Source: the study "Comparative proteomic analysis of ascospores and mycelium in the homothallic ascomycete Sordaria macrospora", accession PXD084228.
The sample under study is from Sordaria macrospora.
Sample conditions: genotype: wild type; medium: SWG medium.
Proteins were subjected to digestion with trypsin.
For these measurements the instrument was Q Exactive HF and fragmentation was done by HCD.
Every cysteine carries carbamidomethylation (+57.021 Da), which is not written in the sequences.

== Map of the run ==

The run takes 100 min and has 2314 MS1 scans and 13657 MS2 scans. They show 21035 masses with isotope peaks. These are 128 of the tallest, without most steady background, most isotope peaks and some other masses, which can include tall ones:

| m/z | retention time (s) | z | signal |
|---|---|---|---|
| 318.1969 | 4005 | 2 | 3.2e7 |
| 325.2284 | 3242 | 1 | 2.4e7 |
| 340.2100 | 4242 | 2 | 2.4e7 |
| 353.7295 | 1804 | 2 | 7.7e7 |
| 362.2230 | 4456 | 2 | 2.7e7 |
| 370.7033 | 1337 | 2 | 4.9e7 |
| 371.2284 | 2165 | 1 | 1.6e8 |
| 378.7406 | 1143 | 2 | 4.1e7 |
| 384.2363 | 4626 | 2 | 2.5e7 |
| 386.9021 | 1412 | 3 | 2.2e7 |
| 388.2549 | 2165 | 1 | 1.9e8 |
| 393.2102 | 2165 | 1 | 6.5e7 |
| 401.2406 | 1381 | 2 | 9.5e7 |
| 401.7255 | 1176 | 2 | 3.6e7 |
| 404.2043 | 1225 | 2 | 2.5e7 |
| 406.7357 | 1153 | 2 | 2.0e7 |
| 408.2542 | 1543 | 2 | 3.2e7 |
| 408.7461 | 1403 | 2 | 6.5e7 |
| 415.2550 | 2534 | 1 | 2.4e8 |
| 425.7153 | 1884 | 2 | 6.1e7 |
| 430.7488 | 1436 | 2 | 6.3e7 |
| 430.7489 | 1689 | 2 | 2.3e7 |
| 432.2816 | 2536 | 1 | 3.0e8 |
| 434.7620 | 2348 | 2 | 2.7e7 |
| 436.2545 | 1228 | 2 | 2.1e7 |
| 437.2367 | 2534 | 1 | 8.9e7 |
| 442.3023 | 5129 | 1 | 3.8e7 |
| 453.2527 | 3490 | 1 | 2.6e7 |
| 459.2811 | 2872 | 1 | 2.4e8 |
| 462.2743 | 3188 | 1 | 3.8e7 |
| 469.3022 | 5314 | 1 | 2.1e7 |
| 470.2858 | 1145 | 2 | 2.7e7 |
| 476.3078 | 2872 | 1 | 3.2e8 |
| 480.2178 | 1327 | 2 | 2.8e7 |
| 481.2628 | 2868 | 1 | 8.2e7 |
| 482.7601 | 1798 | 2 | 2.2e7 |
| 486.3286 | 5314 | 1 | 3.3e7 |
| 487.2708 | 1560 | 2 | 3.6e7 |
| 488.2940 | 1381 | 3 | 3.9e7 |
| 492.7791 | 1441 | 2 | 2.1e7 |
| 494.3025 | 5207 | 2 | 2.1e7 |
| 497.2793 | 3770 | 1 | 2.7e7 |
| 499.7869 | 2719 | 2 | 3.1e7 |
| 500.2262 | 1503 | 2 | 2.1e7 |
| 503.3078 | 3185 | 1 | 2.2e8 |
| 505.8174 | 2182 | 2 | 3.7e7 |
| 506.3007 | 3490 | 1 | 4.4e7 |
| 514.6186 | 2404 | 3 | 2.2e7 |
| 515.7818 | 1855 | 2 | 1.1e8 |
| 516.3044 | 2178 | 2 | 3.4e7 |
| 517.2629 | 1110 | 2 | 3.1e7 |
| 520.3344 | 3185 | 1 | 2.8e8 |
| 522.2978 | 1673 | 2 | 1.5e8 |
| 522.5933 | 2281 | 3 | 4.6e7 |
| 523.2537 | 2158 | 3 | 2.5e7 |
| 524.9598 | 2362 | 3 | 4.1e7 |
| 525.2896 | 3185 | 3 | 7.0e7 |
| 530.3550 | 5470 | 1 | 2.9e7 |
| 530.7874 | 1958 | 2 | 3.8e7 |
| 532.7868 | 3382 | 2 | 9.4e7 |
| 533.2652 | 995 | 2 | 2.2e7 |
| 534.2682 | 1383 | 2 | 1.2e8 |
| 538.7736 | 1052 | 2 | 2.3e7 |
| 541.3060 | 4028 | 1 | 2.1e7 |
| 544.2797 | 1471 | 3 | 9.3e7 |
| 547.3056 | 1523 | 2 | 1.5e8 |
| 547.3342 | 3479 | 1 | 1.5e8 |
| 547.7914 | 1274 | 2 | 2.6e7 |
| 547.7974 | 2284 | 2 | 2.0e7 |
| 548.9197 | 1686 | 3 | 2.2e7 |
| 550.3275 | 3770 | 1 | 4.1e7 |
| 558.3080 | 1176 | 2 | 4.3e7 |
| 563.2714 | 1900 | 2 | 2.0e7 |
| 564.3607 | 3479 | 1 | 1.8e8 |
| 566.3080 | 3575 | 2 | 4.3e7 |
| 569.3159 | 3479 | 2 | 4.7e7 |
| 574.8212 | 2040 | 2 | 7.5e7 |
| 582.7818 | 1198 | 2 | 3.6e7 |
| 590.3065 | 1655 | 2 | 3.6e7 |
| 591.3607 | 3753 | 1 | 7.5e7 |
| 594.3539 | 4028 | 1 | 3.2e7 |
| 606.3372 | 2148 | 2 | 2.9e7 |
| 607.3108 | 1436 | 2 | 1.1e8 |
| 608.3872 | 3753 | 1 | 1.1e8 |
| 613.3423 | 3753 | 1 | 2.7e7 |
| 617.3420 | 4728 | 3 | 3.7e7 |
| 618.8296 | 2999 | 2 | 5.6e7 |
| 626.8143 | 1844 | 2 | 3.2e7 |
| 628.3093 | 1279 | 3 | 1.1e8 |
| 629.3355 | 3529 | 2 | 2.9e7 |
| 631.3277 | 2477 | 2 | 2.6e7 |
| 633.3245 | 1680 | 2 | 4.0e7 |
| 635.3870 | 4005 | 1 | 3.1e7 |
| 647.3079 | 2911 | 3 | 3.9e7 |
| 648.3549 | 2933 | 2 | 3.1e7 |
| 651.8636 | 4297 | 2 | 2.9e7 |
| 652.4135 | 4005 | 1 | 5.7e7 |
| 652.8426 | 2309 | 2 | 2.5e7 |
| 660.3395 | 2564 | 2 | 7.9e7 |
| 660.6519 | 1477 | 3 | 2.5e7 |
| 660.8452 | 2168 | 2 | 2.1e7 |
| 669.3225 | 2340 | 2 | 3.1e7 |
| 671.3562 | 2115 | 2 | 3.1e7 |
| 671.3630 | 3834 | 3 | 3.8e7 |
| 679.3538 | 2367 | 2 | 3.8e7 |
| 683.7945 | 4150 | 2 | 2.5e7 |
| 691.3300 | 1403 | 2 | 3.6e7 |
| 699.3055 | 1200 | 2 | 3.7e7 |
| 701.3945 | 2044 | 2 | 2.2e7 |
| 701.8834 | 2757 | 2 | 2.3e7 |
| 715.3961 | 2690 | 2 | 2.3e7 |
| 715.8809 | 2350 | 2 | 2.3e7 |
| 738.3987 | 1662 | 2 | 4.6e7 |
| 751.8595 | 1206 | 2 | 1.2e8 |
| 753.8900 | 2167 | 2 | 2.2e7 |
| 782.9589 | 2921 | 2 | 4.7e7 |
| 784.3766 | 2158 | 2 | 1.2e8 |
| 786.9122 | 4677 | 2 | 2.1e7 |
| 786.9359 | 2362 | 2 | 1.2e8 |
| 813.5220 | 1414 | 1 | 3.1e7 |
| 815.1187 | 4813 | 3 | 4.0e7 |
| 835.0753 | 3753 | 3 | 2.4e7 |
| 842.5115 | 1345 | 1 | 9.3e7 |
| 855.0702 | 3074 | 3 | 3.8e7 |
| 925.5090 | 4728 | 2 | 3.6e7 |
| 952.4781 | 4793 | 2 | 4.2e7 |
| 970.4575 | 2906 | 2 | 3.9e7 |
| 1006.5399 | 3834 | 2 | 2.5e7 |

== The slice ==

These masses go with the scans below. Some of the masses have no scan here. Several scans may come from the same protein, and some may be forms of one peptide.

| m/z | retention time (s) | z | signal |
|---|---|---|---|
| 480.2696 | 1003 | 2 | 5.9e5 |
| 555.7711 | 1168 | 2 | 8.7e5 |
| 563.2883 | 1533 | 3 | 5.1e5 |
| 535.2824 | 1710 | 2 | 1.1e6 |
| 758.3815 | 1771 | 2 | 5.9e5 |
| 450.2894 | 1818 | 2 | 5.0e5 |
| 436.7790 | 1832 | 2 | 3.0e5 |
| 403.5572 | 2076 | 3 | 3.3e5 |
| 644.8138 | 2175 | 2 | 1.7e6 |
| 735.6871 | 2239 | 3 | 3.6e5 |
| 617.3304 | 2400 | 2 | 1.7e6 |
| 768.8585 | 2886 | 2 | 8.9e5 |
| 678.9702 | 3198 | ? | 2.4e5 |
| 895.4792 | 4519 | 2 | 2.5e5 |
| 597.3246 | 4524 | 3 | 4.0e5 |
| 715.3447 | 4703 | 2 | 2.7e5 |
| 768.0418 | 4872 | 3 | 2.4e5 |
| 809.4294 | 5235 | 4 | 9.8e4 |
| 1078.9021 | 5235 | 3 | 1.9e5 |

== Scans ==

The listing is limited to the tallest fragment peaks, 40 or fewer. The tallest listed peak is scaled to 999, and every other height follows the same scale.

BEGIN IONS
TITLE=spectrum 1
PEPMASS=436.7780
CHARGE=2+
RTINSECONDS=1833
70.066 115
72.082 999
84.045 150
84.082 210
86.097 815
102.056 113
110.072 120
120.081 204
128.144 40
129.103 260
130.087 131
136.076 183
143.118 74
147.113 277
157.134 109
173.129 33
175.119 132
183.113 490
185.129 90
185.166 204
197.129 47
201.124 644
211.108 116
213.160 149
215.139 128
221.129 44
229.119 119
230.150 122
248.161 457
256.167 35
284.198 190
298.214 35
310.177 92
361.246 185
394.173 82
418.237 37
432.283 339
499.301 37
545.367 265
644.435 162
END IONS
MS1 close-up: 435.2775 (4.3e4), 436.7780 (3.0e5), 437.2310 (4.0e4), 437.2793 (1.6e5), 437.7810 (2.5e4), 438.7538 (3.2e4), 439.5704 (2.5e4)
Possible sequences:
- EVVLALTK: high, 99%
Identified fragments: Imm-V at 72.08, Imm-E-18 at 84.05, Imm-K-17 at 84.08, Imm-L/I at 86.10, a1 at 102.06, y1-18 at 129.10, y1-17 at 130.09, y1 at 147.11, internal LA-28 at 157.13, internal LA at 185.13, internal VL-28 at 185.17, internal LT-18 at 197.13, a2 at 201.12, b2-18 at 211.11, internal VL at 213.16, internal LT at 215.14, b2 at 229.12, y2-18 at 230.15, y2 at 248.16, internal VLA at 284.20, internal LAL at 298.21, b3-18 at 310.18, y3 at 361.25, y4 at 432.28, y5 at 545.37, y6 at 644.44

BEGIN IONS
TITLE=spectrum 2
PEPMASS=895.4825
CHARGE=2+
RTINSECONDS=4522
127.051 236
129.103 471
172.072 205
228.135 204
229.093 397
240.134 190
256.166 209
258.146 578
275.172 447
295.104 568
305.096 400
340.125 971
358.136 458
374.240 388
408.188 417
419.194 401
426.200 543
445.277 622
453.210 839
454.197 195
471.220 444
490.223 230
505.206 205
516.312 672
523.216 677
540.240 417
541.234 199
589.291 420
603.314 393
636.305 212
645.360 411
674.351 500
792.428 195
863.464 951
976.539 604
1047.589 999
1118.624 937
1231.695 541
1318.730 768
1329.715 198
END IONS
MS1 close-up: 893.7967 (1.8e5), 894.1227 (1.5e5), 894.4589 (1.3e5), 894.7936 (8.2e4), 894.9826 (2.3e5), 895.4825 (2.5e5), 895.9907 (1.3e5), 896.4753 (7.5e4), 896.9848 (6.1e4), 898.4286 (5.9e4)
Possible sequences:
- EGGNLSLAALAFEAAVQK with an M+1 precursor: high, 99%
Identified fragments: y1-18 at 129.10, internal GN at 172.07, internal NL at 228.14, internal GGN at 229.09, internal LAA at 256.17, y2-17 at 258.15, y2 at 275.17, b4-18 at 340.13, b4 at 358.14, y3 at 374.24, internal AFEA at 419.19, y4 at 445.28, b5-18 at 453.21, b5-17 at 454.20, b5 at 471.22, y5 at 516.31, b6-18 at 540.24, b6-17 at 541.23, y6 at 645.36, y7 at 792.43, y8 at 863.46, y9 at 976.54, y10 at 1047.59, y11 at 1118.62, y12 at 1231.70, y13 at 1318.73

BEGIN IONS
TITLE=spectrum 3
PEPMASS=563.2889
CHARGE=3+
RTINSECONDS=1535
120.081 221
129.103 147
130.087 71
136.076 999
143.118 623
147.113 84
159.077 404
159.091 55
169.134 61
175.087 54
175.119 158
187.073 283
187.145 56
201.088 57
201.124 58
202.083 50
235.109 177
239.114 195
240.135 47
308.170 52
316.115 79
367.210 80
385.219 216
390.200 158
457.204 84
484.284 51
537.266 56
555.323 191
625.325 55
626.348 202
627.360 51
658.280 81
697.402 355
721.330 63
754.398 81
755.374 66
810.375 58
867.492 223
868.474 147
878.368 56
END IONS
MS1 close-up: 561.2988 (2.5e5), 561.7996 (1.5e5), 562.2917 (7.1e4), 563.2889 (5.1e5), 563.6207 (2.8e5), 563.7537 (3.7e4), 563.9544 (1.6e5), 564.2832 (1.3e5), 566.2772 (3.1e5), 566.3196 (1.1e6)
Possible sequences: not identified

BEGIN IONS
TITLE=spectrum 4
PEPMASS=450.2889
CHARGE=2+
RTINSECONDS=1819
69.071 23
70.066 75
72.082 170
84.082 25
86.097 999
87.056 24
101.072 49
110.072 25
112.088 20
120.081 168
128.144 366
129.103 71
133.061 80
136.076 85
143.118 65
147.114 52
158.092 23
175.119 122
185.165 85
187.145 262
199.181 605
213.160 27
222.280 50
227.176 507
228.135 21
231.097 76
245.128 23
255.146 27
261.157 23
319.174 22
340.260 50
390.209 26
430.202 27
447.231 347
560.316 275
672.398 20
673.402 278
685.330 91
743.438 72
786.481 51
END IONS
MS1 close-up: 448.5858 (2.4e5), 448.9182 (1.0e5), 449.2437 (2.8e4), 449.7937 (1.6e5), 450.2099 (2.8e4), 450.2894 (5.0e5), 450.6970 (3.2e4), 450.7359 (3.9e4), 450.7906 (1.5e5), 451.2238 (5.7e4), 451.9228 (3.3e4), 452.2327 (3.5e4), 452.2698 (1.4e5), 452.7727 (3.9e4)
Possible sequences:
- ILIIGAGSR: high, 99%
Identified fragments: Imm-L/I at 86.10, Imm-R-17 at 112.09, y1-17 at 158.09, y1 at 175.12, a2 at 199.18, b2 at 227.18, y2-17 at 245.13, y3 at 319.17, b3 at 340.26, y4 at 390.21, y5-17 at 430.20, y5 at 447.23, y6 at 560.32, y7 at 673.40, y8 at 786.48

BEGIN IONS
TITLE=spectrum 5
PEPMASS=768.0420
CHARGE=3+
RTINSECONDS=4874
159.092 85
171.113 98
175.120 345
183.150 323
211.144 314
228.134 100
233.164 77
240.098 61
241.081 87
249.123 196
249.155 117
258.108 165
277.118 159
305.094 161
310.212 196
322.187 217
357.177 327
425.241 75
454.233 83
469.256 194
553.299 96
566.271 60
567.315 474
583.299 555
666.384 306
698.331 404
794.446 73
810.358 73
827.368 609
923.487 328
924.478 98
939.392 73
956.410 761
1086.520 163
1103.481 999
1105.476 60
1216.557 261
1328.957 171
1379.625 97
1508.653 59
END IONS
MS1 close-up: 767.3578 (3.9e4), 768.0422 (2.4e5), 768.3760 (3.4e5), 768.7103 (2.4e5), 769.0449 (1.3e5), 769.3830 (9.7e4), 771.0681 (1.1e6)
Possible sequences:
- LGADPIVQEYLFEEDNFFR: high, 99%
Identified fragments: b2 at 171.11, y1 at 175.12, internal PI-28 at 183.15, internal PI at 211.14, internal VQ at 228.13, internal QE-18 at 240.10, internal FE-28 at 249.12, internal QE at 258.11, internal FE at 277.12, internal PIV at 310.21, y2 at 322.19, b4 at 357.18, internal DPIV at 425.24, b5 at 454.23, y3 at 469.26, y4-17 at 566.27, b6 at 567.32, y4 at 583.30, b7 at 666.38, y5 at 698.33, b8 at 794.45, y6 at 827.37, b9 at 923.49, y7-17 at 939.39, y7 at 956.41, y8 at 1103.48, y9 at 1216.56, y10 at 1379.63, y11 at 1508.65

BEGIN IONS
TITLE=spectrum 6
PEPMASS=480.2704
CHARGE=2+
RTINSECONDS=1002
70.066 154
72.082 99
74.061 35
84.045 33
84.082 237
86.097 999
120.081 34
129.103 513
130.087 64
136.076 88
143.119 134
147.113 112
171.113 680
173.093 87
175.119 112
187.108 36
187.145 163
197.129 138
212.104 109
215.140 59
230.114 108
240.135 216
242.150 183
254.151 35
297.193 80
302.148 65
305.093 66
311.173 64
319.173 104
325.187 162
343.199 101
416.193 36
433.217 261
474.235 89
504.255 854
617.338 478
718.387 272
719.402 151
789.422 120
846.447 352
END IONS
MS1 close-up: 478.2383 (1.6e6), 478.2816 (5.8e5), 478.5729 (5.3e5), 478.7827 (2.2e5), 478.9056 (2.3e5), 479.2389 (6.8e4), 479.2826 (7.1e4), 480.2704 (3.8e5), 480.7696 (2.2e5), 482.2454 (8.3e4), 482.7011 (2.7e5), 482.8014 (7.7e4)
Possible sequences:
- LGATLANSGR: high, 99%
Identified fragments: Imm-T at 74.06, Imm-L/I at 86.10, a2 at 143.12, b2 at 171.11, internal AT at 173.09, y1 at 175.12, internal TL-28 at 187.15, internal TL-18 at 197.13, internal GAT-18 at 212.10, internal TL at 215.14, internal GAT at 230.11, b3 at 242.15, y3-17 at 302.15, y3 at 319.17, b4-18 at 325.19, b4 at 343.20, y4-17 at 416.19, y4 at 433.22, y5 at 504.26, y6 at 617.34, y7 at 718.39, y8 at 789.42, y9 at 846.45

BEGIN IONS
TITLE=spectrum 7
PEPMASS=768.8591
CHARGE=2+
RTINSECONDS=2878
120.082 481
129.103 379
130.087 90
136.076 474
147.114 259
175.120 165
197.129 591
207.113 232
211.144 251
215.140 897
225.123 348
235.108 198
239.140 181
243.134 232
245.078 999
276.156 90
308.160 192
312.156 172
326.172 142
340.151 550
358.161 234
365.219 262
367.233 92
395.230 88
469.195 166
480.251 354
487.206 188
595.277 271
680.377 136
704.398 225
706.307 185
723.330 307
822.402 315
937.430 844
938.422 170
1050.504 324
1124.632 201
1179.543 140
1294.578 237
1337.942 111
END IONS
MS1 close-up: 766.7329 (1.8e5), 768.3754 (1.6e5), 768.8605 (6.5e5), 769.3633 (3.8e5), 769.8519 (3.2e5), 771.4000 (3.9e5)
Possible sequences:
- ELDEIDVQDDFAK: high, 99%
Identified fragments: Imm-F at 120.08, y1-18 at 129.10, y1-17 at 130.09, y1 at 147.11, a2 at 215.14, b2-18 at 225.12, b2 at 243.13, internal DE at 245.08, b3-18 at 340.15, b3 at 358.16, y3 at 365.22, b4-18 at 469.20, y4 at 480.25, b4 at 487.21, y5 at 595.28, y6-17 at 706.31, y6 at 723.33, y7 at 822.40, y8 at 937.43, y9 at 1050.50, y10 at 1179.54, y11 at 1294.58

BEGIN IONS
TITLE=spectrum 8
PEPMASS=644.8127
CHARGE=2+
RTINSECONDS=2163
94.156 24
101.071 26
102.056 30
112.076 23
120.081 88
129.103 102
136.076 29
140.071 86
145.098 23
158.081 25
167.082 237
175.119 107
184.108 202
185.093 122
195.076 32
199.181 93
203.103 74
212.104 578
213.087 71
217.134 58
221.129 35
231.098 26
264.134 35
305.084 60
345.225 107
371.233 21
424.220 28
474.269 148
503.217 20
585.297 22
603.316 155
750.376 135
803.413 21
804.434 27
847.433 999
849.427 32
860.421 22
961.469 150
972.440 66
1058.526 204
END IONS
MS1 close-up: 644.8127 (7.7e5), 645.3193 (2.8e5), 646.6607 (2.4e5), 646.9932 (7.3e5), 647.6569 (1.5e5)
Possible sequences:
- ETPNPFEEGIR: high, 99%
Identified fragments: a1 at 102.06, Imm-F at 120.08, y1 at 175.12, internal PN-28 at 184.11, a2 at 203.10, internal PN at 212.10, b2-18 at 213.09, b2 at 231.10, y3 at 345.23, y7^2 at 424.22, y4 at 474.27, internal PFEE at 503.22, y5-18 at 585.30, y5 at 603.32, y6 at 750.38, y7 at 847.43, y8 at 961.47, y9 at 1058.53

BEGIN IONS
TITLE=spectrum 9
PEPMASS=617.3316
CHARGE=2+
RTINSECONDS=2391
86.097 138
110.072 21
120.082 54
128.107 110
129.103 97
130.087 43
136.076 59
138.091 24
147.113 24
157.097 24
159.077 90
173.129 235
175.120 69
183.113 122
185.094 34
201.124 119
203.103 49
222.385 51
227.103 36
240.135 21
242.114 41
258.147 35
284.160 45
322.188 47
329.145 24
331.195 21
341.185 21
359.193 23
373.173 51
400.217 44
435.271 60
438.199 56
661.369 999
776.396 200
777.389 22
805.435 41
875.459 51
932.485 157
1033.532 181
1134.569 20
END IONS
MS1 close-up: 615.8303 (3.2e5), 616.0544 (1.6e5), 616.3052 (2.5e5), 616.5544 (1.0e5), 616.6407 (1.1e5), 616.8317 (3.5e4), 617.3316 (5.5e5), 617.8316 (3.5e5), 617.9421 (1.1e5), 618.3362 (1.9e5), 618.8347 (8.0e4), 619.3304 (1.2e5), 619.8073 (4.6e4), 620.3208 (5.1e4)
Possible sequences:
- VTTGVDPEIFR: high, 99%
Identified fragments: Imm-L/I at 86.10, Imm-F at 120.08, internal GV-28 at 129.10, internal GV at 157.10, internal TG at 159.08, a2 at 173.13, y1 at 175.12, b2-18 at 183.11, internal TT-18 at 185.09, b2 at 201.12, internal TT at 203.10, internal PE at 227.10, internal TGV-18 at 240.14, internal TGV at 258.15, b3-18 at 284.16, y2 at 322.19, b4-18 at 341.19, b4 at 359.19, internal TGVD at 373.17, y3 at 435.27, y5 at 661.37, y6 at 776.40, y7 at 875.46, y8 at 932.49, y9 at 1033.53, y10 at 1134.57

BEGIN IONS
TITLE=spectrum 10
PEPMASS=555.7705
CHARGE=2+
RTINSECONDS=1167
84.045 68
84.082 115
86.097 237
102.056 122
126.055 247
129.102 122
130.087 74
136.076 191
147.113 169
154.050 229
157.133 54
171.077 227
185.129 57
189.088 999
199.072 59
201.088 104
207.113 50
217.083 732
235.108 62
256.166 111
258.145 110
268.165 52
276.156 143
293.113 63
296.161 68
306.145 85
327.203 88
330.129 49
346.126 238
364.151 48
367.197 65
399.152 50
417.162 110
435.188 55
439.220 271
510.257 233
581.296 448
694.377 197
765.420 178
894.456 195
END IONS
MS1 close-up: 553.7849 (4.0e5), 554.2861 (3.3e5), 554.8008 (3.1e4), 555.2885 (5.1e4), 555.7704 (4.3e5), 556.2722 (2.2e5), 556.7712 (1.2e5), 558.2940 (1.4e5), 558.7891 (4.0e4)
Possible sequences:
- SEEAIAAYEK: high, 99%
Identified fragments: Imm-E-18 at 84.05, Imm-K-17 at 84.08, Imm-L/I at 86.10, Imm-E at 102.06, y1-18 at 129.10, y1-17 at 130.09, Imm-Y at 136.08, y1 at 147.11, internal AI-28 at 157.13, internal AI at 185.13, a2 at 189.09, b2-18 at 199.07, internal EA at 201.09, internal AY-28 at 207.11, b2 at 217.08, internal AY at 235.11, internal AIA at 256.17, y2-18 at 258.15, y2 at 276.16, internal YE at 293.11, internal AAY at 306.15, internal AIAA at 327.20, internal EEA at 330.13, b3 at 346.13, internal AYE at 364.15, b4-18 at 399.15, b4 at 417.16, internal AAYE at 435.19, y3 at 439.22, y4 at 510.26, y5 at 581.30, y6 at 694.38, y7 at 765.42, y8 at 894.46

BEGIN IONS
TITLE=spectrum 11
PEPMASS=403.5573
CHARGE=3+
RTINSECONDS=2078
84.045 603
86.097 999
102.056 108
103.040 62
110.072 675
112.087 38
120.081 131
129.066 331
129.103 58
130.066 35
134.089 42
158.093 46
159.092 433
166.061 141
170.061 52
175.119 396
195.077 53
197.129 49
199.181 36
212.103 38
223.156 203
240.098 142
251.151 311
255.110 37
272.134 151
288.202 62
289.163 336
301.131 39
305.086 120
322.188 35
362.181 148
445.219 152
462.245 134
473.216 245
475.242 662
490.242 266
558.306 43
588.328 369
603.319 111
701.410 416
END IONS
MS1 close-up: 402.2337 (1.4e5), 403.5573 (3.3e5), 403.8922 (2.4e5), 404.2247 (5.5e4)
Possible sequences:
- EQIHLLWNR: high, 99%
Identified fragments: Imm-E-18 at 84.05, Imm-L/I at 86.10, a1 at 102.06, Imm-H at 110.07, Imm-R-17 at 112.09, y1-17 at 158.09, Imm-W at 159.09, y1 at 175.12, internal IH-28 at 223.16, b2-18 at 240.10, internal IH at 251.15, y2-17 at 272.13, y2 at 289.16, internal WN at 301.13, y3 at 475.24, b4-18 at 490.24, y4 at 588.33, b5-18 at 603.32, y5 at 701.41

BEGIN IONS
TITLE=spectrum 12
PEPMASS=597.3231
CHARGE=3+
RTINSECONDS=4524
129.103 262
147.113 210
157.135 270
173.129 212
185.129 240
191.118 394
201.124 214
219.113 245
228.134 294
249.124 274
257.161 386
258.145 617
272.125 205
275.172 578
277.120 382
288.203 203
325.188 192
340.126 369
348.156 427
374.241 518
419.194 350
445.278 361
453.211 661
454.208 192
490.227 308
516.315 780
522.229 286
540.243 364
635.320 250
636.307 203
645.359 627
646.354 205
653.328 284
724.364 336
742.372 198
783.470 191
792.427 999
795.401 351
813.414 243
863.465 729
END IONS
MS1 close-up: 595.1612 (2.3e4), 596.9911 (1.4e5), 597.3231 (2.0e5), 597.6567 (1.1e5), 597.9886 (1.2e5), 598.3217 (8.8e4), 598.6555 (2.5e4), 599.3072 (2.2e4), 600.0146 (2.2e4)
Possible sequences:
- EGGNLSLAALAFEAAVQK with an M+1 precursor: high, 99%
Identified fragments: y1-18 at 129.10, y1 at 147.11, internal LA-28 at 157.14, internal LS-28 at 173.13, internal LA at 185.13, internal AF-28 at 191.12, internal LS at 201.12, internal AF at 219.11, internal NL at 228.13, internal FE-28 at 249.12, y2-18 at 257.16, y2-17 at 258.15, internal EAA at 272.13, y2 at 275.17, internal FE at 277.12, b4-18 at 340.13, internal AFE at 348.16, y3 at 374.24, internal AFEA at 419.19, y4 at 445.28, b5-18 at 453.21, y5 at 516.32, b6-18 at 540.24, y6 at 645.36, b7-18 at 653.33, b8-18 at 724.36, b8 at 742.37, y7 at 792.43, b9-18 at 795.40, b9 at 813.41, y8 at 863.47

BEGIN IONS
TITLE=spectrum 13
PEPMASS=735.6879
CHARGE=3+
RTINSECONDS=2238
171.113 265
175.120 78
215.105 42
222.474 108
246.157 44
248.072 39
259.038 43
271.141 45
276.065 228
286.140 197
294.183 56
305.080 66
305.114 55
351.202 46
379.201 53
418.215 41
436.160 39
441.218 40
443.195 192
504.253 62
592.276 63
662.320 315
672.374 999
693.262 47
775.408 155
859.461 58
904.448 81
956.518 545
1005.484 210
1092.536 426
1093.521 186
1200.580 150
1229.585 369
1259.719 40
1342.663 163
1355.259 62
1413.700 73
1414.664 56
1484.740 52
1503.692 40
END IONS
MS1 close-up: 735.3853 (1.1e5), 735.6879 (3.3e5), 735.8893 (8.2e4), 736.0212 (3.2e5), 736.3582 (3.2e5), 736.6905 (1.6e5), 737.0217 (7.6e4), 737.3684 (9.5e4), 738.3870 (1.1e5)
Possible sequences:
- AVDCFQAALHSTELGTSNQR: high, 99%
Identified fragments: b2 at 171.11, y1 at 175.12, internal VD at 215.11, internal DC-28 at 248.07, internal QAA at 271.14, internal DC at 276.07, b3 at 286.14, y7-18^2 at 379.20, y4 at 504.25, y6 at 662.32, y7 at 775.41, y8 at 904.45, y9 at 1005.48, y10 at 1092.54, y11 at 1229.59, y12 at 1342.66, y13 at 1413.70, y14 at 1484.74

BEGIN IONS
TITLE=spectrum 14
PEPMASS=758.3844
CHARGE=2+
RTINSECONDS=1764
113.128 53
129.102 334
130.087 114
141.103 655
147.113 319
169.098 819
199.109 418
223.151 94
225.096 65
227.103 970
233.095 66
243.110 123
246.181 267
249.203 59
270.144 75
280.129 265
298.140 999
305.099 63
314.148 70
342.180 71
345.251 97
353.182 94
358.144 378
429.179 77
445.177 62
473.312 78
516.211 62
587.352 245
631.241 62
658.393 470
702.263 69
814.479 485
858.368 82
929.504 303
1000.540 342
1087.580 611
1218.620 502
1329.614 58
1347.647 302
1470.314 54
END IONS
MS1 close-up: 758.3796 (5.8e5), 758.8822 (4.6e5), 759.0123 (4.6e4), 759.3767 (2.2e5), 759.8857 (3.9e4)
Possible sequences:
- APEMSADGVANQVVK: high, 99%
Identified fragments: y1-18 at 129.10, y1-17 at 130.09, a2 at 141.10, y1 at 147.11, b2 at 169.10, internal PE-28 at 199.11, internal PE at 227.10, internal NQ at 243.11, y2 at 246.18, a3 at 270.14, b3-18 at 280.13, b3 at 298.14, internal ANQ at 314.15, internal NQV at 342.18, y3 at 345.25, internal PEM at 358.14, b4 at 429.18, internal PEMS at 445.18, y4 at 473.31, b5 at 516.21, y5 at 587.35, internal PEMSAD at 631.24, y6 at 658.39, b7 at 702.26, y8 at 814.48, b9 at 858.37, y9 at 929.50, y10 at 1000.54, y11 at 1087.58, y12 at 1218.62, y13 at 1347.65

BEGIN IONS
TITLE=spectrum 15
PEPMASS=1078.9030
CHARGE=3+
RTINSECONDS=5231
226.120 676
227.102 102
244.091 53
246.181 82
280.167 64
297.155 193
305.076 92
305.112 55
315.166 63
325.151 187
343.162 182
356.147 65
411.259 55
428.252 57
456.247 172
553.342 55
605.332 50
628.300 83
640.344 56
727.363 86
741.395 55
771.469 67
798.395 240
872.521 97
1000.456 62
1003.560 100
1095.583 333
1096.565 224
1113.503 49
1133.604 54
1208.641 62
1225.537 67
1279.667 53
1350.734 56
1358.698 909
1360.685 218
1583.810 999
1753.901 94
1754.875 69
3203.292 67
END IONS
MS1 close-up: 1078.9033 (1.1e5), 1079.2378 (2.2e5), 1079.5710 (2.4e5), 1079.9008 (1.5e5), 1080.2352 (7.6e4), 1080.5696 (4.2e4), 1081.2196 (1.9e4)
Possible sequences:
- EGGVLGDVAPTVLAAMGLPQPEEMTGQNLLVK: high, 99%
Identified fragments: internal PQ at 226.12, internal PE at 227.10, b3 at 244.09, y2 at 246.18, a4 at 315.17, b4-18 at 325.15, b4 at 343.16, internal PEE at 356.15, internal PTVL at 411.26, y8-17^2 at 428.25, b5 at 456.25, b7 at 628.30, b8 at 727.36, y7 at 771.47, b9 at 798.40, y8 at 872.52, y9 at 1003.56, b12 at 1095.58, b13 at 1208.64, b14 at 1279.67, b15 at 1350.73, y12 at 1358.70, y14 at 1583.81, y16 at 1753.90

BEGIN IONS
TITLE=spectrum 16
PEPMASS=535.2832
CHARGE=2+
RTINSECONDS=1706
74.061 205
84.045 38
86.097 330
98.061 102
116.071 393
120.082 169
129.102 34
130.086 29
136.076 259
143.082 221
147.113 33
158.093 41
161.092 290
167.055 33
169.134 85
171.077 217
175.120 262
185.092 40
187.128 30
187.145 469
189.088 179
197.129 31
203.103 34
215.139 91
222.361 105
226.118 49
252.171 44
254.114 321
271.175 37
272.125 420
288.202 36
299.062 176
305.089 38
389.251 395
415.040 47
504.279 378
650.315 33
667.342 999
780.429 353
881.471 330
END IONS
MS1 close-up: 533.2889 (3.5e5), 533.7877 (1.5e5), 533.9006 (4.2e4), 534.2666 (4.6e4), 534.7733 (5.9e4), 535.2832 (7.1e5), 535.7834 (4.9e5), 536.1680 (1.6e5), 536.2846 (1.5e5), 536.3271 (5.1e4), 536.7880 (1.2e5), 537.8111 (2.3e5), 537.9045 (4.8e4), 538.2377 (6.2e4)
Possible sequences:
- STTLYDTLR: high, 99%
Identified fragments: Imm-T at 74.06, Imm-L/I at 86.10, Imm-Y at 136.08, y1-17 at 158.09, a2 at 161.09, b2-18 at 171.08, y1 at 175.12, internal TT-18 at 185.09, internal TL-28 at 187.15, b2 at 189.09, internal TL-18 at 197.13, internal TT at 203.10, internal TL at 215.14, y2-17 at 271.18, b3-18 at 272.13, y2 at 288.20, y3 at 389.25, y4 at 504.28, y5-17 at 650.32, y5 at 667.34, y6 at 780.43, y7 at 881.47

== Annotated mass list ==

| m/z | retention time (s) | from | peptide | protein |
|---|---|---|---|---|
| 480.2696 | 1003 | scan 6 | LGATLANSGR | Peroxisomal targeting signal receptor (A0A8S8ZX72) |
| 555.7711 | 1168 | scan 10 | SEEAIAAYEK | Peroxisomal targeting signal receptor (A0A8S8ZX72) |
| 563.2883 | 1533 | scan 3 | unknown | - |
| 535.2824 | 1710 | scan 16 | STTLYDTLR | Peroxisomal targeting signal receptor (A0A8S8ZX72) |
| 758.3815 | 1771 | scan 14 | APEMSADGVANQVVK | 2,3-bisphosphoglycerate-independent phosphoglycerate mutase (A0A8S9A4J1) |
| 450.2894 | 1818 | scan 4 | ILIIGAGSR | Streptomycin biosynthesis protein StrI (A0A8S8ZR15) |
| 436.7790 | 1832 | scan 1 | EVVLALTK | Streptomycin biosynthesis protein StrI (A0A8S8ZR15) |
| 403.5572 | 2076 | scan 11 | EQIHLLWNR | Peroxisomal targeting signal receptor (A0A8S8ZX72) |
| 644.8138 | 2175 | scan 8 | ETPNPFEEGIR | Peroxisomal targeting signal receptor (A0A8S8ZX72) |
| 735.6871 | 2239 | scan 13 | AVDCFQAALHSTELGTSNQR | Peroxisomal targeting signal receptor (A0A8S8ZX72) |
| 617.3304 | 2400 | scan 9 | VTTGVDPEIFR | Peroxisomal targeting signal receptor (A0A8S8ZX72) |
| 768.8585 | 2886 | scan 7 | ELDEIDVQDDFAK | Peroxisomal targeting signal receptor (A0A8S8ZX72) |
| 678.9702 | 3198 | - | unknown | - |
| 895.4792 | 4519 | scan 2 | EGGNLSLAALAFEAAVQK with an M+1 precursor | Peroxisomal targeting signal receptor (A0A8S8ZX72) |
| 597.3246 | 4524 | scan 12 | EGGNLSLAALAFEAAVQK with an M+1 precursor | Peroxisomal targeting signal receptor (A0A8S8ZX72) |
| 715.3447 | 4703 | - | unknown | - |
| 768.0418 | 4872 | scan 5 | LGADPIVQEYLFEEDNFFR | Peroxisomal targeting signal receptor (A0A8S8ZX72) |
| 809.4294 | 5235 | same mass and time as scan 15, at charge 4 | EGGVLGDVAPTVLAAMGLPQPEEMTGQNLLVK | 2,3-bisphosphoglycerate-independent phosphoglycerate mutase (A0A8S9A4J1) |
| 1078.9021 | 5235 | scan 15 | EGGVLGDVAPTVLAAMGLPQPEEMTGQNLLVK | 2,3-bisphosphoglycerate-independent phosphoglycerate mutase (A0A8S9A4J1) |

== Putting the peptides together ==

- Scans 1 and 4: 2 peptides of Streptomycin biosynthesis protein StrI (SMACR_04219, A0A8S8ZR15). These scans cover residues 11-19 and 109-116 of its 540 residues.
- Scans 2, 5, 6, 7, 8, 9, 10, 11, 12, 13 and 16: 10 peptides of Peroxisomal targeting signal receptor (SMACR_00490, A0A8S8ZX72). These scans cover residues 263-275, 292-321, 325-342, 477-525, 599-607 and 622-632 of its 637 residues.
- Scans 14 and 15: 2 peptides of 2,3-bisphosphoglycerate-independent phosphoglycerate mutase (SMACR_03693, A0A8S9A4J1). These scans cover residues 375-389 and 487-518 of its 519 residues.